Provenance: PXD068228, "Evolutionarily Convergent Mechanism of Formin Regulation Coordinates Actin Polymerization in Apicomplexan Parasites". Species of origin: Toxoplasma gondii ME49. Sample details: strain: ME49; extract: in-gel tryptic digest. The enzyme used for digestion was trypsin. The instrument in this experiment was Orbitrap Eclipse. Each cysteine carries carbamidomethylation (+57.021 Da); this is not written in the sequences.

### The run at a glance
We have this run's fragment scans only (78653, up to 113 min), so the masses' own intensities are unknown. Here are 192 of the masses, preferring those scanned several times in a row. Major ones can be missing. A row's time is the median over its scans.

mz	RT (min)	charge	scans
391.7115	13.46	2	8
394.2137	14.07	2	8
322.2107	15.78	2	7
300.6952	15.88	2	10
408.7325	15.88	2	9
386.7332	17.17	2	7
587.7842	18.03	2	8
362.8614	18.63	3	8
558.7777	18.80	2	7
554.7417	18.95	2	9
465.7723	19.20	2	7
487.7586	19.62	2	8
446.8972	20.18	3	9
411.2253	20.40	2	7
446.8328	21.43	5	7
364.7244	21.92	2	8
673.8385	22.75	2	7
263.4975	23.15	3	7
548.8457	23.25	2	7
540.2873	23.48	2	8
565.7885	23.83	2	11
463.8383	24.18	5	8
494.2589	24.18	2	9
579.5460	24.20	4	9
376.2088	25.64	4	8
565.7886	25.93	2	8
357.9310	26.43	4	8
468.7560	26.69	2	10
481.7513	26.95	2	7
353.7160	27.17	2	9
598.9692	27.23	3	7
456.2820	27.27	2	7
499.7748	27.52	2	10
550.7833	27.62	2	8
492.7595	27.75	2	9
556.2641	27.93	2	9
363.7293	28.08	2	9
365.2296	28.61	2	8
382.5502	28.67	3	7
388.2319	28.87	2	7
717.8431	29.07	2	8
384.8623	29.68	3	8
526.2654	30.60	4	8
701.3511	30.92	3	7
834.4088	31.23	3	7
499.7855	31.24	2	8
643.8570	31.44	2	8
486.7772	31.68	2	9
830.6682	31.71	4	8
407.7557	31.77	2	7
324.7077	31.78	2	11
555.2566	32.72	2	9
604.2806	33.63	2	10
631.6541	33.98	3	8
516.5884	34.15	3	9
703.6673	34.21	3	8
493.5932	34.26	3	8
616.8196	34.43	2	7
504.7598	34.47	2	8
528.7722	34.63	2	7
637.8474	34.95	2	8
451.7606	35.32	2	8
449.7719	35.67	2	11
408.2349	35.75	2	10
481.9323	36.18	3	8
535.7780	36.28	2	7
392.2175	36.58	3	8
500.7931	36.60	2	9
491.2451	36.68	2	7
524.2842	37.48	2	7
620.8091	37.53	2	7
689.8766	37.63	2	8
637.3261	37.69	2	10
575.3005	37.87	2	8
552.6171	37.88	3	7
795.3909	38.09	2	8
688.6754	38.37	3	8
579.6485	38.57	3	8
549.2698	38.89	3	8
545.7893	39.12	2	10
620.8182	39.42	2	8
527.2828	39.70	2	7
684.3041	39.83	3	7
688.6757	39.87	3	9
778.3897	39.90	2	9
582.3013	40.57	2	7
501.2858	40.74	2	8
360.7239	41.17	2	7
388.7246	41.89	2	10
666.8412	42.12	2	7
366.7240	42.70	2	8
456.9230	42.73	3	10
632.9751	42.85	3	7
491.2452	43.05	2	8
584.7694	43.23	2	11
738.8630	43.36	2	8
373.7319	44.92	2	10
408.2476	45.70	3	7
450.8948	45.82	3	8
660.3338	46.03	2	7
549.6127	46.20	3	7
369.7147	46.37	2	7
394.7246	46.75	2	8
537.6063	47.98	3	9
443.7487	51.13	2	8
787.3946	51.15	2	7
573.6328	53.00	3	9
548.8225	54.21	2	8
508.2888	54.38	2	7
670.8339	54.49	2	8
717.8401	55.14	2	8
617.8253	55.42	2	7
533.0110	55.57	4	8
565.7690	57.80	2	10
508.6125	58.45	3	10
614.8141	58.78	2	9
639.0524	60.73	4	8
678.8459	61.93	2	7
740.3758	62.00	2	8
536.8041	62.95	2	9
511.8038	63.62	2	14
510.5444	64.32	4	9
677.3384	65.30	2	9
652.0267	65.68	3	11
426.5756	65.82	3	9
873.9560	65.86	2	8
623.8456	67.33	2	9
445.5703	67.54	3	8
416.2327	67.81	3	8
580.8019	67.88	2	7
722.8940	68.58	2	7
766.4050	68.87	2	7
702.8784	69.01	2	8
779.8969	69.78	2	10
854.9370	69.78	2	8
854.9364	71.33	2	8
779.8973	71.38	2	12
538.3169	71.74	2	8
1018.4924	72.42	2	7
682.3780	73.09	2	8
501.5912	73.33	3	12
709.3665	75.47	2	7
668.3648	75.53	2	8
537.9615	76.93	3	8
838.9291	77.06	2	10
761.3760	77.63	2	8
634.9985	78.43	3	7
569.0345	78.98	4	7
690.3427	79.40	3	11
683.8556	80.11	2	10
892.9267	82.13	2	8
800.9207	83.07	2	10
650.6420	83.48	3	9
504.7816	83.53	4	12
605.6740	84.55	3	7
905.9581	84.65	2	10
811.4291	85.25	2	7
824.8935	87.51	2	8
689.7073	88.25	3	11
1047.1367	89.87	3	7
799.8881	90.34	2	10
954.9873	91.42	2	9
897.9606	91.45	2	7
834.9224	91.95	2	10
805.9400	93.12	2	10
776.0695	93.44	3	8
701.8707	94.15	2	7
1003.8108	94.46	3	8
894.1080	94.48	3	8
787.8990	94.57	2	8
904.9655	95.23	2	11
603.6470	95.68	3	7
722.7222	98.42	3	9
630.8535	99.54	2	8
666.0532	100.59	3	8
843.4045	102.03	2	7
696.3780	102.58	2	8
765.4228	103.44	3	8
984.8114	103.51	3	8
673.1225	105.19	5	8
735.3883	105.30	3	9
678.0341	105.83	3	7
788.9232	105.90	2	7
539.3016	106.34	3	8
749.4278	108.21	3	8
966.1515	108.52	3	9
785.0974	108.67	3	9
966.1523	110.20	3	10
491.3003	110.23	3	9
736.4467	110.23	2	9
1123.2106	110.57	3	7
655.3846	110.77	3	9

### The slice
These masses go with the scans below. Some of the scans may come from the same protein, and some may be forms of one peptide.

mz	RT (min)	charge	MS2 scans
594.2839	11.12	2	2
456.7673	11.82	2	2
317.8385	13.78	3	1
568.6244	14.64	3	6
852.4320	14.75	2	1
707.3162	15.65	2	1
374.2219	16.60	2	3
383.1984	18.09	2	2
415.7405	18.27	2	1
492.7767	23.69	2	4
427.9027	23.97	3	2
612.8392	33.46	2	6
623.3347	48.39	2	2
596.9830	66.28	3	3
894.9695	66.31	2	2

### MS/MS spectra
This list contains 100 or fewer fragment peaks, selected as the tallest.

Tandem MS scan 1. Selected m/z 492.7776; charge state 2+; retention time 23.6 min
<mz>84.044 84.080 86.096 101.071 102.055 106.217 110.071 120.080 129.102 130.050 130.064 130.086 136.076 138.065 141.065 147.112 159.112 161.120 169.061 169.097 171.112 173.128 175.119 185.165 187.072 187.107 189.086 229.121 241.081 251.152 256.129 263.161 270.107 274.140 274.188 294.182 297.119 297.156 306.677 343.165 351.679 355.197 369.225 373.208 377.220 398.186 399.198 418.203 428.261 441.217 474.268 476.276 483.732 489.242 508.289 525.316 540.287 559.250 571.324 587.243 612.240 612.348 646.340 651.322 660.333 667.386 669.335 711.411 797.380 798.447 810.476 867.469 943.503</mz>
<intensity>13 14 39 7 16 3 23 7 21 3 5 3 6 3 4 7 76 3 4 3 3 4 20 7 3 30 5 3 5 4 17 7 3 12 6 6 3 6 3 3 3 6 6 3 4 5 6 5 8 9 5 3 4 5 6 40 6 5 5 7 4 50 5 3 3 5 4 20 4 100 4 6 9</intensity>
Rank 1: SVSVSPGPVR
Probability: 99%
Assigned peaks: 159.112 (a2); 169.097 (b2-H2O); 175.119 (y1); 187.107 (b2); 256.129 (b3-H2O); 263.161 (y5++); 274.140 (b3); 274.188 (y2); 306.677 (y6++); 355.197 (b4-H2O); 373.208 (b4); 428.261 (y4); 508.289 (y5-NH3); 525.316 (y5); 612.348 (y6); 711.411 (y7); 798.447 (y8)

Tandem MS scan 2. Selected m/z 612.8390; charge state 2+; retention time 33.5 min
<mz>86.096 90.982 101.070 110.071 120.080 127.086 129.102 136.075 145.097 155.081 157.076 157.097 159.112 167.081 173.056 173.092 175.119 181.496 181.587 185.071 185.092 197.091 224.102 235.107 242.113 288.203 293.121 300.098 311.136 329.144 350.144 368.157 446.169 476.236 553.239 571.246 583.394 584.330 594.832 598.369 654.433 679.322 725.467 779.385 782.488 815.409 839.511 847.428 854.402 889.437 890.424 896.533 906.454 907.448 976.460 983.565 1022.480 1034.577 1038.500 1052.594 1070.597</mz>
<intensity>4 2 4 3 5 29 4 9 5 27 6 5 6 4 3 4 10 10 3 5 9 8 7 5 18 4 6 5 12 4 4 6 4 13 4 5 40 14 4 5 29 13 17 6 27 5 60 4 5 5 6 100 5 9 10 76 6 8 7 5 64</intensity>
Rank 1: GPSSGGGAAPVVLR
Probability: 99%
Assigned peaks: 86.096 (immonium L/I); 127.086 (a2); 155.081 (b2); 157.097 (int. PS-CO); 167.081 (int. PS-H2O); 175.119 (y1); 185.092 (int. PS); 224.102 (b3-H2O); 242.113 (b3); 288.203 (y2); 311.136 (b4-H2O); 329.144 (b4); 368.157 (b5-H2O); 553.239 (b8-H2O); 571.246 (b8); 583.394 (y5); 584.330 (y13++); 654.433 (y6); 725.467 (y7); 782.488 (y8); 839.511 (y9); 896.533 (y10); 983.565 (y11); 1052.594 (y12-H2O); 1070.597 (y12)

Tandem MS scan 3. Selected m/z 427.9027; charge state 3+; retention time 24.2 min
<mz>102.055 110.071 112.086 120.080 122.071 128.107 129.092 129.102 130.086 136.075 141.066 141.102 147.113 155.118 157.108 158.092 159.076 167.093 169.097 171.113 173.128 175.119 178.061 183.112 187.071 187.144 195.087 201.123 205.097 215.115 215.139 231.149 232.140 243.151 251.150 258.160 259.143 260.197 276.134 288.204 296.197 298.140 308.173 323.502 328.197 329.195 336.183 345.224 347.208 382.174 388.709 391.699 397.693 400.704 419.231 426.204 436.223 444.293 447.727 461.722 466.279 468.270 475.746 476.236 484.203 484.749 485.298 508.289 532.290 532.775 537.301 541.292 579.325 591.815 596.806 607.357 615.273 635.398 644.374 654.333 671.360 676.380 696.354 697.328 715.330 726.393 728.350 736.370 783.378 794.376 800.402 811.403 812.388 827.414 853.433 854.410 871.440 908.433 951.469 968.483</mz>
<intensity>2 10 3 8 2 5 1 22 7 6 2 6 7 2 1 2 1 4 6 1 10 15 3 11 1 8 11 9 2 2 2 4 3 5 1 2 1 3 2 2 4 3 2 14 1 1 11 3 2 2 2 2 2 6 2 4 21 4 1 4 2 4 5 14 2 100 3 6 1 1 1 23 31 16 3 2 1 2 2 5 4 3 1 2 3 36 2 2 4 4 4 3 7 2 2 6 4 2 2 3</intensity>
Rank 1: VTLPAEGEGPRR
Probability: 99%
Assigned peaks: 102.055 (immonium E); 112.086 (immonium R-NH3); 141.102 (int. PA-CO); 157.108 (y1-H2O); 158.092 (y1-NH3); 159.076 (int. EG-CO); 169.097 (int. PA); 173.128 (a2); 175.119 (y1); 183.112 (b2-H2O); 187.071 (int. EG); 187.144 (int. TL-CO); 201.123 (b2); 215.139 (int. TL); 243.151 (y4++); 296.197 (b3-H2O); 298.140 (int. PAE); 323.502 (y9+++); 336.183 (y6++); 391.699 (y7-H2O++); 400.704 (y7++); 436.223 (y8++); 468.270 (y4-NH3); 475.746 (y9-H2O++); 476.236 (y9-NH3++); 484.203 (int. PAEGE); 484.749 (y9++); 485.298 (y4); 532.290 (y10-H2O++); 532.775 (y10-NH3++); 541.292 (y10++); 591.815 (y11++); 654.333 (y6-NH3); 671.360 (y6); 783.378 (y7-NH3); 800.402 (y7); 853.433 (y8-H2O); 871.440 (y8); 968.483 (y9)

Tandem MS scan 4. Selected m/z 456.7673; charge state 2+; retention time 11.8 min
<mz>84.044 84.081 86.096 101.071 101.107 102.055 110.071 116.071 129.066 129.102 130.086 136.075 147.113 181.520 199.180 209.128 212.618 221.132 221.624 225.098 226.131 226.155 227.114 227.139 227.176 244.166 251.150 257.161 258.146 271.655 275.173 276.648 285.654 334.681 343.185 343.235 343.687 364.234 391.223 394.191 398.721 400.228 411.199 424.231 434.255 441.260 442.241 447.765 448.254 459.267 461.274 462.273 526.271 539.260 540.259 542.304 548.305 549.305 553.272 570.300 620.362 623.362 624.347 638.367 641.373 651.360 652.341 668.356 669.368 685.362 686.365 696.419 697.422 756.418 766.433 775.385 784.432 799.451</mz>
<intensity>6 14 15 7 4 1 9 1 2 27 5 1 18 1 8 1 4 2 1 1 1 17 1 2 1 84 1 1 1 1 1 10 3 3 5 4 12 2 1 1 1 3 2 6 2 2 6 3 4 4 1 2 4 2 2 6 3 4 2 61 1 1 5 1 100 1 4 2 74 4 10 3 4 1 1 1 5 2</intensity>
Rank 1: RSPTQVPK
Probability: 99%
Assigned peaks: 84.044 (immonium Q-NH3); 84.081 (immonium K-NH3); 101.071 (immonium Q); 101.107 (immonium K); 129.102 (y1-H2O); 130.086 (y1-NH3); 147.113 (y1); 212.618 (b4-H2O++); 221.624 (b4++); 226.131 (b2-H2O); 226.155 (y2-H2O); 227.114 (b2-NH3); 227.139 (y2-NH3); 244.166 (y2); 276.648 (b5-H2O++); 285.654 (b5++); 343.235 (y3); 424.231 (b4-H2O); 442.241 (b4); 447.765 (prec-H2O++); 448.254 (prec-NH3++); 542.304 (a5); 553.272 (b5-NH3); 570.300 (b5); 641.373 (a6); 651.360 (b6-H2O); 652.341 (b6-NH3); 669.368 (b6); 756.418 (y7)

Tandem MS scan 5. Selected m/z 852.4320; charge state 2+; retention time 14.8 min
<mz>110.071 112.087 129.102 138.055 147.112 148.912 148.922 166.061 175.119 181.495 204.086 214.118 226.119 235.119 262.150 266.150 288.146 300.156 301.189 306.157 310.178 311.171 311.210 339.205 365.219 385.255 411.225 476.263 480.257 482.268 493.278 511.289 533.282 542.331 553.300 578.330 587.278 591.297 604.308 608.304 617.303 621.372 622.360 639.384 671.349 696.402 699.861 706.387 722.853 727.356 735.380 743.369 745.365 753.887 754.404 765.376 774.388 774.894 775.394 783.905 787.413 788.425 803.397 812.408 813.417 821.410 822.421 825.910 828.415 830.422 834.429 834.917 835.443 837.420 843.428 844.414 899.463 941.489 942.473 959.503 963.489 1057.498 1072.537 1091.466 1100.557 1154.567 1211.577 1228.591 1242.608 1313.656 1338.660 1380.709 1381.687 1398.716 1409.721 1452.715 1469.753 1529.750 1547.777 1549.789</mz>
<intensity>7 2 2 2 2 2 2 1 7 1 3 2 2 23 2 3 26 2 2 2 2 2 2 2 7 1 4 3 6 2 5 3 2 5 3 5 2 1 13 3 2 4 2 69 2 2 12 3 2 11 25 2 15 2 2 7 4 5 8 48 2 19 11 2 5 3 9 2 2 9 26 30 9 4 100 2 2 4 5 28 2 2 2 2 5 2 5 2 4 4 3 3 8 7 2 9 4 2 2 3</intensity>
Rank 1: HPAGLGPDAQRPGSTSR
Probability: 99%
Assigned peaks: 110.071 (immonium H); 112.087 (immonium R-NH3); 175.119 (y1); 226.119 (int. PAG); 235.119 (b2); 262.150 (y2); 288.146 (b3-H2O); 306.157 (b3); 339.205 (int. PAGL); 476.263 (b5); 480.257 (y9++); 493.278 (int. PAGLGP); 533.282 (b6); 587.278 (y6-NH3); 604.308 (y6); 671.349 (b14++); 699.861 (y14++); 727.356 (b8-H2O); 735.380 (y15++); 743.369 (y7-NH3); 745.365 (b8); 765.376 (b16++); 774.894 (y16-H2O++); 775.394 (y16-NH3++); 783.905 (y16++); 843.428 (prec-H2O++); 941.489 (y9-H2O); 942.473 (y9-NH3); 959.503 (y9); 1057.498 (y10-NH3); 1100.557 (b11); 1154.567 (y11-NH3); 1211.577 (y12-NH3); 1228.591 (y12); 1380.709 (y14-H2O); 1381.687 (y14-NH3); 1398.716 (y14); 1452.715 (y15-NH3); 1469.753 (y15); 1529.750 (b16); 1549.789 (y16-NH3)

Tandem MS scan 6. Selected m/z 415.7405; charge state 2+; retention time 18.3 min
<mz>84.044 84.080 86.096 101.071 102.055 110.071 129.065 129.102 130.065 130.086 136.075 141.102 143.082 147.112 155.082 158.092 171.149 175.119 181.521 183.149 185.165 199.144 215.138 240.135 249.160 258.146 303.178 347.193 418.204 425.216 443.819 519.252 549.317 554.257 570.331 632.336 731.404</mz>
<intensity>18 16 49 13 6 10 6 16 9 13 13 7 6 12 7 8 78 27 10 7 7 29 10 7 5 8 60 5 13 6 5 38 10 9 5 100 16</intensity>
Rank 1: VVLTDGAR
Probability: 99%
Assigned peaks: 86.096 (immonium L/I); 101.071 (int. GA-CO); 129.065 (int. GA); 158.092 (y1-NH3); 171.149 (a2); 175.119 (y1); 199.144 (b2); 215.138 (int. LT); 303.178 (y3); 418.204 (y4); 519.252 (y5); 632.336 (y6); 731.404 (y7)

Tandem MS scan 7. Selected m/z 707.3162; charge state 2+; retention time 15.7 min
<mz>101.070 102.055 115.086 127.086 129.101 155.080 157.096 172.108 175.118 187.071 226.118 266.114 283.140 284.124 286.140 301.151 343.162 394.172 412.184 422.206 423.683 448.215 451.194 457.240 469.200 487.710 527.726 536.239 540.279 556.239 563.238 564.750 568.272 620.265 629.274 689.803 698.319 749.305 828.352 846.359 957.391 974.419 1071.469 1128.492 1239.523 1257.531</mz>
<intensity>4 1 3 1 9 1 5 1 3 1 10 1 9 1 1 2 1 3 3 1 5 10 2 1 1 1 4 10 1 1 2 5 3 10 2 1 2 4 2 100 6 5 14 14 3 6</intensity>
Rank 1: GVEGPQPEGDSGER
Probability: 99%
Assigned peaks: 101.070 (immonium Q); 102.055 (immonium E); 127.086 (int. GP-CO); 129.101 (a2); 155.080 (int. GP); 157.096 (b2); 175.118 (y1); 187.071 (int. EG); 226.118 (int. PQ); 266.114 (int. EGP-H2O); 283.140 (int. GPQ); 284.124 (int. EGP); 286.140 (b3); 343.162 (b4); 412.184 (int. EGPQ); 422.206 (b5-H2O); 423.683 (y8++); 448.215 (y4); 487.710 (y9++); 527.726 (y10-NH3++); 536.239 (y10++); 540.279 (a6); 556.239 (y11-NH3++); 563.238 (y5); 564.750 (y11++); 568.272 (b6); 620.265 (y6); 629.274 (y12++); 749.305 (y7); 828.352 (y8-H2O); 846.359 (y8); 957.391 (y9-NH3); 974.419 (y9); 1071.469 (y10); 1128.492 (y11); 1239.523 (b13); 1257.531 (y12)

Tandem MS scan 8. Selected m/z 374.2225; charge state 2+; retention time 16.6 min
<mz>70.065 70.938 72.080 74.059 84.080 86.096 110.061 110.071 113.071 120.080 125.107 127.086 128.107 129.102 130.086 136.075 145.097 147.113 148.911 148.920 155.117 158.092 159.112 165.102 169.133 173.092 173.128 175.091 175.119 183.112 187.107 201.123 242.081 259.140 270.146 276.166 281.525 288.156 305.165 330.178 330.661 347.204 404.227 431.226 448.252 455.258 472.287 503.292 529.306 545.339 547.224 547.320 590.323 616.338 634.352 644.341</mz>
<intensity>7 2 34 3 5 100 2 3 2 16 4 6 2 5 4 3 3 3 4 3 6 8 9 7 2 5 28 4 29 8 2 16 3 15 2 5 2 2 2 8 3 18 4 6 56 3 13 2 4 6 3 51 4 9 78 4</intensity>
Rank 1: LSVSVSR
Probability: 75%
Other candidates: none of these, probability 25%
Assigned peaks: 72.080 (immonium V); 86.096 (immonium L/I); 158.092 (y1-NH3); 159.112 (int. SV-CO); 173.128 (a2); 175.119 (y1); 183.112 (b2-H2O); 187.107 (int. SV); 201.123 (b2); 431.226 (y4-NH3); 448.252 (y4); 529.306 (y5-H2O); 547.320 (y5); 616.338 (y6-H2O); 634.352 (y6)

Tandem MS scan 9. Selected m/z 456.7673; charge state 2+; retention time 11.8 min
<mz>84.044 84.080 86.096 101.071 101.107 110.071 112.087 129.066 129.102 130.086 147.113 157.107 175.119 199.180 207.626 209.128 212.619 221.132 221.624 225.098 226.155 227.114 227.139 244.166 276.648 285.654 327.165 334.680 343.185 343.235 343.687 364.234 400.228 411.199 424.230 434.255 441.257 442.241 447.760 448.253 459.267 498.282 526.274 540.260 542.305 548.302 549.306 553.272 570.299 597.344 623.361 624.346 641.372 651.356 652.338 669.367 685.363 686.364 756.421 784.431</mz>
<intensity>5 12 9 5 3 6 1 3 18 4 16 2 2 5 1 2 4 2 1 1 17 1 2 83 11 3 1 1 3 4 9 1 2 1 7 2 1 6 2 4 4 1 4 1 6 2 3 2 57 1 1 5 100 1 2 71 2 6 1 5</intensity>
The same precursor as scan 4 and at about the same time. Recurring here: scan 4's b4++, b5, b5++, b6, y1, y2, y3 and y7.
Rank 1: RSPTQVPK
Probability: 99%
Assigned peaks: 84.044 (immonium Q-NH3); 84.080 (immonium K-NH3); 101.071 (immonium Q); 101.107 (immonium K); 112.087 (immonium R-NH3); 129.102 (y1-H2O); 130.086 (y1-NH3); 147.113 (y1); 212.619 (b4-H2O++); 221.624 (b4++); 226.155 (y2-H2O); 227.114 (b2-NH3); 227.139 (y2-NH3); 244.166 (y2); 276.648 (b5-H2O++); 285.654 (b5++); 327.165 (int. PTQ); 343.235 (y3); 424.230 (b4-H2O); 442.241 (b4); 447.760 (prec-H2O++); 448.253 (prec-NH3++); 542.305 (a5); 553.272 (b5-NH3); 570.299 (b5); 641.372 (a6); 651.356 (b6-H2O); 652.338 (b6-NH3); 669.367 (b6); 756.421 (y7)

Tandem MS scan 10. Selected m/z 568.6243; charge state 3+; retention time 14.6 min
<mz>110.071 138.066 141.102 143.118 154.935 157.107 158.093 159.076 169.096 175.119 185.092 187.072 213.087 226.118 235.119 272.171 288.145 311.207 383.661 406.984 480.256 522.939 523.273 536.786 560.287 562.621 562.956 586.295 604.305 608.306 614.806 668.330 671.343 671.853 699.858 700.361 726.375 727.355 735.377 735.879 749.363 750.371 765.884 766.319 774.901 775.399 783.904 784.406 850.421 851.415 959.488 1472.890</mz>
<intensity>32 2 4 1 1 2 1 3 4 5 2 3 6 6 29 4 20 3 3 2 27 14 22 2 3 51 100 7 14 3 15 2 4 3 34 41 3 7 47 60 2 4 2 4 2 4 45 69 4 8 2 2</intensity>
The same neutral mass as scan 5, in a different charge state and at about the same time. Shared peaks include scan 5's b2, b14++, y1, y6, y9++, y14++, y15++ and y16++.
Rank 1: HPAGLGPDAQRPGSTSR
Probability: 99%
Assigned peaks: 110.071 (immonium H); 141.102 (int. PA-CO); 157.107 (y1-H2O); 158.093 (y1-NH3); 159.076 (int. DA-CO); 169.096 (int. PA); 175.119 (y1); 185.092 (int. PD-CO); 187.072 (int. DA); 213.087 (int. PD); 226.118 (int. PAG); 235.119 (b2); 288.145 (b3-H2O); 480.256 (y9++); 522.939 (y16+++); 523.273 (y16+++ M+1); 562.621 (prec-H2O+++); 562.956 (prec-H2O+++ M+1); 586.295 (y11++); 604.305 (y6); 614.806 (y12++); 671.343 (b14++); 699.858 (y14++); 700.361 (y14++ M+1); 726.375 (y15-H2O++); 727.355 (b8-H2O); 735.377 (y15++); 735.879 (y15++ M+1); 774.901 (y16-H2O++); 775.399 (y16-H2O++ M+1); 783.904 (y16++); 784.406 (y16++ M+1)

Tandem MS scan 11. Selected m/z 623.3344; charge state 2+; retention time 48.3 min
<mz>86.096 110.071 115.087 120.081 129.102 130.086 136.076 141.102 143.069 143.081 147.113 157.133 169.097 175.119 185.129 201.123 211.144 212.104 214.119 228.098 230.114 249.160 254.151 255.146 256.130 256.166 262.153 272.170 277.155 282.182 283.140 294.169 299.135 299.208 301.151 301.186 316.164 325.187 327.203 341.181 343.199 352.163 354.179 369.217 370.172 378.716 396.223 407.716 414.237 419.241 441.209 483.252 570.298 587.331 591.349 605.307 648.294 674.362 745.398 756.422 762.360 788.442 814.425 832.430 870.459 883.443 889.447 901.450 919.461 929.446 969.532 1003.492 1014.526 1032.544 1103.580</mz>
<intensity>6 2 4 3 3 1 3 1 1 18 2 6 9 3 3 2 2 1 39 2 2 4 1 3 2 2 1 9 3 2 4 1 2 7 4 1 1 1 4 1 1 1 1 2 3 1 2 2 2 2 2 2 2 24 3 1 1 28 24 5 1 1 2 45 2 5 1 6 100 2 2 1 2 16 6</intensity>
Rank 1: AAALSSASPAFPR
Probability: 99%
Assigned peaks: 86.096 (immonium L/I); 115.087 (a2); 120.081 (immonium F); 141.102 (int. PA-CO); 143.081 (b2); 157.133 (int. AL-CO); 169.097 (int. PA); 175.119 (y1); 185.129 (int. AL); 201.123 (int. LS); 214.119 (b3); 255.146 (y2-NH3); 256.130 (int. ASP); 256.166 (int. AAL); 272.170 (y2); 299.208 (a4); 316.164 (int. PAF); 327.203 (b4); 343.199 (int. AALS); 396.223 (b5-H2O); 407.716 (y8-H2O++); 414.237 (b5); 419.241 (y3); 483.252 (b6-H2O); 570.298 (y5-NH3); 587.331 (y5); 674.362 (y6); 745.398 (y7); 814.425 (y8-H2O); 832.430 (y8); 901.450 (y9-H2O); 919.461 (y9); 1014.526 (y10-H2O); 1032.544 (y10); 1103.580 (y11)

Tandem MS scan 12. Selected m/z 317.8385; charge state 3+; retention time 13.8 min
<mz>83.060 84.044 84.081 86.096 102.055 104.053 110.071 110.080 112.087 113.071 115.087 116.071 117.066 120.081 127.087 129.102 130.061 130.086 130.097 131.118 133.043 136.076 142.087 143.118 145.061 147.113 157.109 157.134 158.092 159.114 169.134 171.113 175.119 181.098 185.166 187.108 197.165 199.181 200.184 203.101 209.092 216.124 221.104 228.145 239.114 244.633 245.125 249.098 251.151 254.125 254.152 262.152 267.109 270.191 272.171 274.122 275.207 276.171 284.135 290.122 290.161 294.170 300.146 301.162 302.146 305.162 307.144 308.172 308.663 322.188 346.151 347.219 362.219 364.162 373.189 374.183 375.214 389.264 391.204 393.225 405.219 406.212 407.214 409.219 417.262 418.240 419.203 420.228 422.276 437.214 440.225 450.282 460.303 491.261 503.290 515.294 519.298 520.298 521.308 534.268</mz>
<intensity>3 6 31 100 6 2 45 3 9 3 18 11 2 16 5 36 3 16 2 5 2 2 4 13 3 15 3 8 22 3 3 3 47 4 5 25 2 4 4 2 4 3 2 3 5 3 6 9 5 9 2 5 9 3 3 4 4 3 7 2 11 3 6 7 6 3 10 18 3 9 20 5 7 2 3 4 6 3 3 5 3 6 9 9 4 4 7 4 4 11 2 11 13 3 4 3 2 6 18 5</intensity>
Rank 1: GLHEPVGSR
Probability: 99%
Assigned peaks: 84.044 (immonium E-H2O); 86.096 (immonium L/I); 102.055 (immonium E); 110.071 (immonium H); 112.087 (immonium R-NH3); 143.118 (a2); 157.109 (y1-H2O); 158.092 (y1-NH3); 171.113 (b2); 175.119 (y1); 245.125 (y2-NH3); 254.152 (int. PVG); 262.152 (y2); 290.161 (b3-H2O); 301.162 (y3-H2O); 302.146 (y3-NH3); 308.172 (b3); 346.151 (int. HEP-H2O); 364.162 (int. HEP); 391.204 (y7++); 409.219 (a4); 418.240 (y4); 419.203 (b4-H2O); 437.214 (b4); 515.294 (y5); 534.268 (b5)

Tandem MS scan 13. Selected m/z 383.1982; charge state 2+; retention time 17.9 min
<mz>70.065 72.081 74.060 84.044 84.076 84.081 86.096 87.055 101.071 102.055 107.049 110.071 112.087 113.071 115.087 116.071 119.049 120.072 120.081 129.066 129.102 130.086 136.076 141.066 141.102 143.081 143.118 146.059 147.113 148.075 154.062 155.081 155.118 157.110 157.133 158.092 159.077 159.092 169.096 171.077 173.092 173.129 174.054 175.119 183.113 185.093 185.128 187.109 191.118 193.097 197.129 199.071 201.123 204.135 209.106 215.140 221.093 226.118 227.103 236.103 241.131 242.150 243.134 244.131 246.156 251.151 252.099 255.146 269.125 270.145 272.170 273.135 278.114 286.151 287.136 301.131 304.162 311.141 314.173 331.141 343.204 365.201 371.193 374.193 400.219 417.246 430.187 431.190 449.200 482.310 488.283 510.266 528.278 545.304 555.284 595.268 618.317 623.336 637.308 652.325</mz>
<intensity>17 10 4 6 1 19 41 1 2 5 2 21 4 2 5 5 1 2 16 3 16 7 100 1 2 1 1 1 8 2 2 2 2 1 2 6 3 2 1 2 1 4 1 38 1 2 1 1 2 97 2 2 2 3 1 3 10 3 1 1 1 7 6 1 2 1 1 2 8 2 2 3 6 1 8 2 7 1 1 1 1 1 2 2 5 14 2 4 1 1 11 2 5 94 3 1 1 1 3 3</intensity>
Rank 1: GYGALER
Probability: 99%
Assigned peaks: 84.044 (immonium E-H2O); 86.096 (immonium L/I); 101.071 (int. GA-CO); 102.055 (immonium E); 112.087 (immonium R-NH3); 129.066 (int. GA); 136.076 (immonium Y); 157.110 (y1-H2O); 157.133 (int. AL-CO); 158.092 (y1-NH3); 175.119 (y1); 185.128 (int. AL); 193.097 (a2); 215.140 (int. LE-CO); 221.093 (b2); 242.150 (int. GAL); 243.134 (int. LE); 278.114 (b3); 286.151 (y2-H2O); 287.136 (y2-NH3); 304.162 (y2); 314.173 (int. ALE); 331.141 (b4-H2O); 371.193 (int. GALE); 374.193 (prec-H2O++); 400.219 (y3-NH3); 417.246 (y3); 488.283 (y4); 528.278 (y5-NH3); 545.304 (y5)

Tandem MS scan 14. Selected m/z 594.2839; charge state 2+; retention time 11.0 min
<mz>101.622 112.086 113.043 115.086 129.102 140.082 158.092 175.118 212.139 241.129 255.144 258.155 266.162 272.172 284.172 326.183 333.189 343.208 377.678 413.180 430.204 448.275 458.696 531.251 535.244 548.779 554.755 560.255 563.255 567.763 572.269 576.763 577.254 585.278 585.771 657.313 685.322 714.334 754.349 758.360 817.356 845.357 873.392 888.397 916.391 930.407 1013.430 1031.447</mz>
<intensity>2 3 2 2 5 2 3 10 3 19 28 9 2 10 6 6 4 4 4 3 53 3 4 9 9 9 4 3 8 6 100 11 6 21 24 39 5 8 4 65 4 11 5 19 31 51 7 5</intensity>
Rank 1: TRGDTPGCAPR
Probability: 99%
Assigned peaks: 112.086 (immonium R-NH3); 158.092 (y1-NH3); 175.118 (y1); 241.129 (b2-NH3); 255.144 (y2-NH3); 258.155 (b2); 272.172 (y2); 326.183 (y3-NH3); 343.208 (y3); 413.180 (b4-NH3); 430.204 (b4); 458.696 (b9++); 531.251 (b5); 535.244 (y10-NH3++); 560.255 (y5); 585.278 (prec-H2O++); 585.771 (prec-NH3++); 657.313 (y6); 685.322 (b7); 758.360 (y7); 817.356 (a8); 845.357 (b8); 873.392 (y8); 888.397 (a9); 916.391 (b9); 930.407 (y9)

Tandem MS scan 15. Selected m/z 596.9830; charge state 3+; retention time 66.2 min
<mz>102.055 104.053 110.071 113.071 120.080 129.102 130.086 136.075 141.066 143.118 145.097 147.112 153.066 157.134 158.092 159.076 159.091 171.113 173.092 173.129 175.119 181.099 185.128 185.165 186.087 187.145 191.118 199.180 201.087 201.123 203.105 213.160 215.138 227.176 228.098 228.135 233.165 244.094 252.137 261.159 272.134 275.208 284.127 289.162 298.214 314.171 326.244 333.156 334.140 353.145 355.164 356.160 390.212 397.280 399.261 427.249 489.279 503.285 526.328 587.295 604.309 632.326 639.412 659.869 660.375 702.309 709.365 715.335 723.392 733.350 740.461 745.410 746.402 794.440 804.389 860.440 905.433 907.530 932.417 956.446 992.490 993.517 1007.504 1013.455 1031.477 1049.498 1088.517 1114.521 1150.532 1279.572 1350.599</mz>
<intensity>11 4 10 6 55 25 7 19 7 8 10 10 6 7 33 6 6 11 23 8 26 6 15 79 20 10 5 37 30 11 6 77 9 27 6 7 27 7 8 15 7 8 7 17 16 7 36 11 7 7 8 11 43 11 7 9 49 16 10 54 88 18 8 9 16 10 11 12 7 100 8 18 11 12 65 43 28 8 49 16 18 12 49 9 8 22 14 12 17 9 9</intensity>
Rank 1: IVILAETGSTAEDVTNR
Probability: 99%
Assigned peaks: 102.055 (immonium E); 141.066 (int. TG-H2O); 145.097 (int. TA-CO); 157.134 (int. LA-CO); 158.092 (y1-NH3); 159.076 (int. TG); 173.092 (int. TA); 173.129 (int. VT-CO); 175.119 (y1); 185.128 (int. LA); 185.165 (a2); 199.180 (int. IL-CO); 201.087 (int. AE); 201.123 (int. VT); 213.160 (b2); 227.176 (int. IL); 272.134 (y2-NH3); 289.162 (y2); 298.214 (int. ILA); 314.171 (int. LAE); 326.244 (b3); 390.212 (y3); 397.280 (int. VILA); 489.279 (y4); 604.309 (y5); 639.412 (b6); 715.335 (y6-H2O); 733.350 (y6); 740.461 (b7); 804.389 (y7); 905.433 (y8); 1031.477 (y10-H2O); 1049.498 (y10); 1150.532 (y11); 1279.572 (y12); 1350.599 (y13)

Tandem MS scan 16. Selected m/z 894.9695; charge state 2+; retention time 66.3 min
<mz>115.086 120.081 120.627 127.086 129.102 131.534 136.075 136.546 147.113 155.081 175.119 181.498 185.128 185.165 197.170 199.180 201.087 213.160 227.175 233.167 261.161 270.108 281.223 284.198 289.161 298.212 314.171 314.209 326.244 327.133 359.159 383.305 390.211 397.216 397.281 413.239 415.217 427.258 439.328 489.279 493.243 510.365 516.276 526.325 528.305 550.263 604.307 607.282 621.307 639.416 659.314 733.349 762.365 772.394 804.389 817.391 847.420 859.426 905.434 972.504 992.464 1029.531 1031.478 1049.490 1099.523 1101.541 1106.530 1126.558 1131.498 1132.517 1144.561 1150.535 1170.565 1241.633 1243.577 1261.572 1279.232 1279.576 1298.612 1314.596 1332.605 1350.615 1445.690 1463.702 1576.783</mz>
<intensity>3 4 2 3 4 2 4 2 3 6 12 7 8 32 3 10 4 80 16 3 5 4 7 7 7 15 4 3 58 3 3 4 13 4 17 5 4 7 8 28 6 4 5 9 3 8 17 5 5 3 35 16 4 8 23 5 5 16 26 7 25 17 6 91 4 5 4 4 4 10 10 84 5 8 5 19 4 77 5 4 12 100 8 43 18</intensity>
The same neutral mass as scan 15, at another charge and at about the same time. Shared peaks include scan 15's y5, y6, y7, y8, y10, y11, y12 and y13.
Rank 1: IVILAETGSTAEDVTNR
Probability: 99%
Assigned peaks: 175.119 (y1); 185.128 (int. LA); 185.165 (a2); 199.180 (int. IL-CO); 201.087 (int. AE); 213.160 (b2); 227.175 (int. IL); 289.161 (y2); 298.212 (int. ILA); 314.171 (int. LAE); 326.244 (b3); 359.159 (int. AETG); 390.211 (y3); 397.281 (int. VILA); 415.217 (int. LAET); 427.258 (int. ILAE); 439.328 (b4); 489.279 (y4); 510.365 (b5); 604.307 (y5); 639.416 (b6); 733.349 (y6); 804.389 (y7); 905.434 (y8); 992.464 (y9); 1031.478 (y10-H2O); 1049.490 (y10); 1132.517 (y11-H2O); 1150.535 (y11); 1261.572 (y12-H2O); 1279.576 (y12); 1332.605 (y13-H2O); 1350.615 (y13); 1445.690 (y14-H2O); 1463.702 (y14); 1576.783 (y15)

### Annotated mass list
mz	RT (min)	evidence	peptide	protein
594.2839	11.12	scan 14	TRGDTPGCAPR	C3H1-type domain-containing protein (A0A7J6KDC5)
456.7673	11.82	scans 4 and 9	RSPTQVPK	C3H1-type domain-containing protein (A0A7J6KDC5)
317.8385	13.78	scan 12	GLHEPVGSR	C3H1-type domain-containing protein (A0A7J6KDC5)
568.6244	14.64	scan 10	HPAGLGPDAQRPGSTSR	C3H1-type domain-containing protein (A0A7J6KDC5)
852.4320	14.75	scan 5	HPAGLGPDAQRPGSTSR	C3H1-type domain-containing protein (A0A7J6KDC5)
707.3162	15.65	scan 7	GVEGPQPEGDSGER	C3H1-type domain-containing protein (A0A7J6KDC5)
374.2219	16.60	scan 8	LSVSVSR (uncertain)	C3H1-type domain-containing protein (A0A7J6KDC5), if the peptide is right
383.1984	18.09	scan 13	GYGALER	C3H1-type domain-containing protein (A0A7J6KDC5)
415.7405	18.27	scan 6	VVLTDGAR	C3H1-type domain-containing protein (A0A7J6KDC5)
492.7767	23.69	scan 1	SVSVSPGPVR	C3H1-type domain-containing protein (A0A7J6KDC5)
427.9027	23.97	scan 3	VTLPAEGEGPRR	C3H1-type domain-containing protein (A0A7J6KDC5)
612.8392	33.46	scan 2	GPSSGGGAAPVVLR	C3H1-type domain-containing protein (A0A7J6KDC5)
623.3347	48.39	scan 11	AAALSSASPAFPR	C3H1-type domain-containing protein (A0A7J6KDC5)
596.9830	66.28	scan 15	IVILAETGSTAEDVTNR	C3H1-type domain-containing protein (A0A7J6KDC5)
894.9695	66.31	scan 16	IVILAETGSTAEDVTNR	C3H1-type domain-containing protein (A0A7J6KDC5)

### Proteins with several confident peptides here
- Scans 1, 2, 3, 4, 5, 6, 7, 9, 10, 11, 12, 13, 14, 15 and 16: 12 peptides of C3H1-type domain-containing protein (TGRH88_017860, A0A7J6KDC5). These scans cover residues 294-301, 386-398, 410-426, 467-474, 491-504, 539-550, 560-570, 759-775, 873-879, 953-962, 1068-1076 and 1087-1100 of its 1403 residues. Scan 8 may belong here too.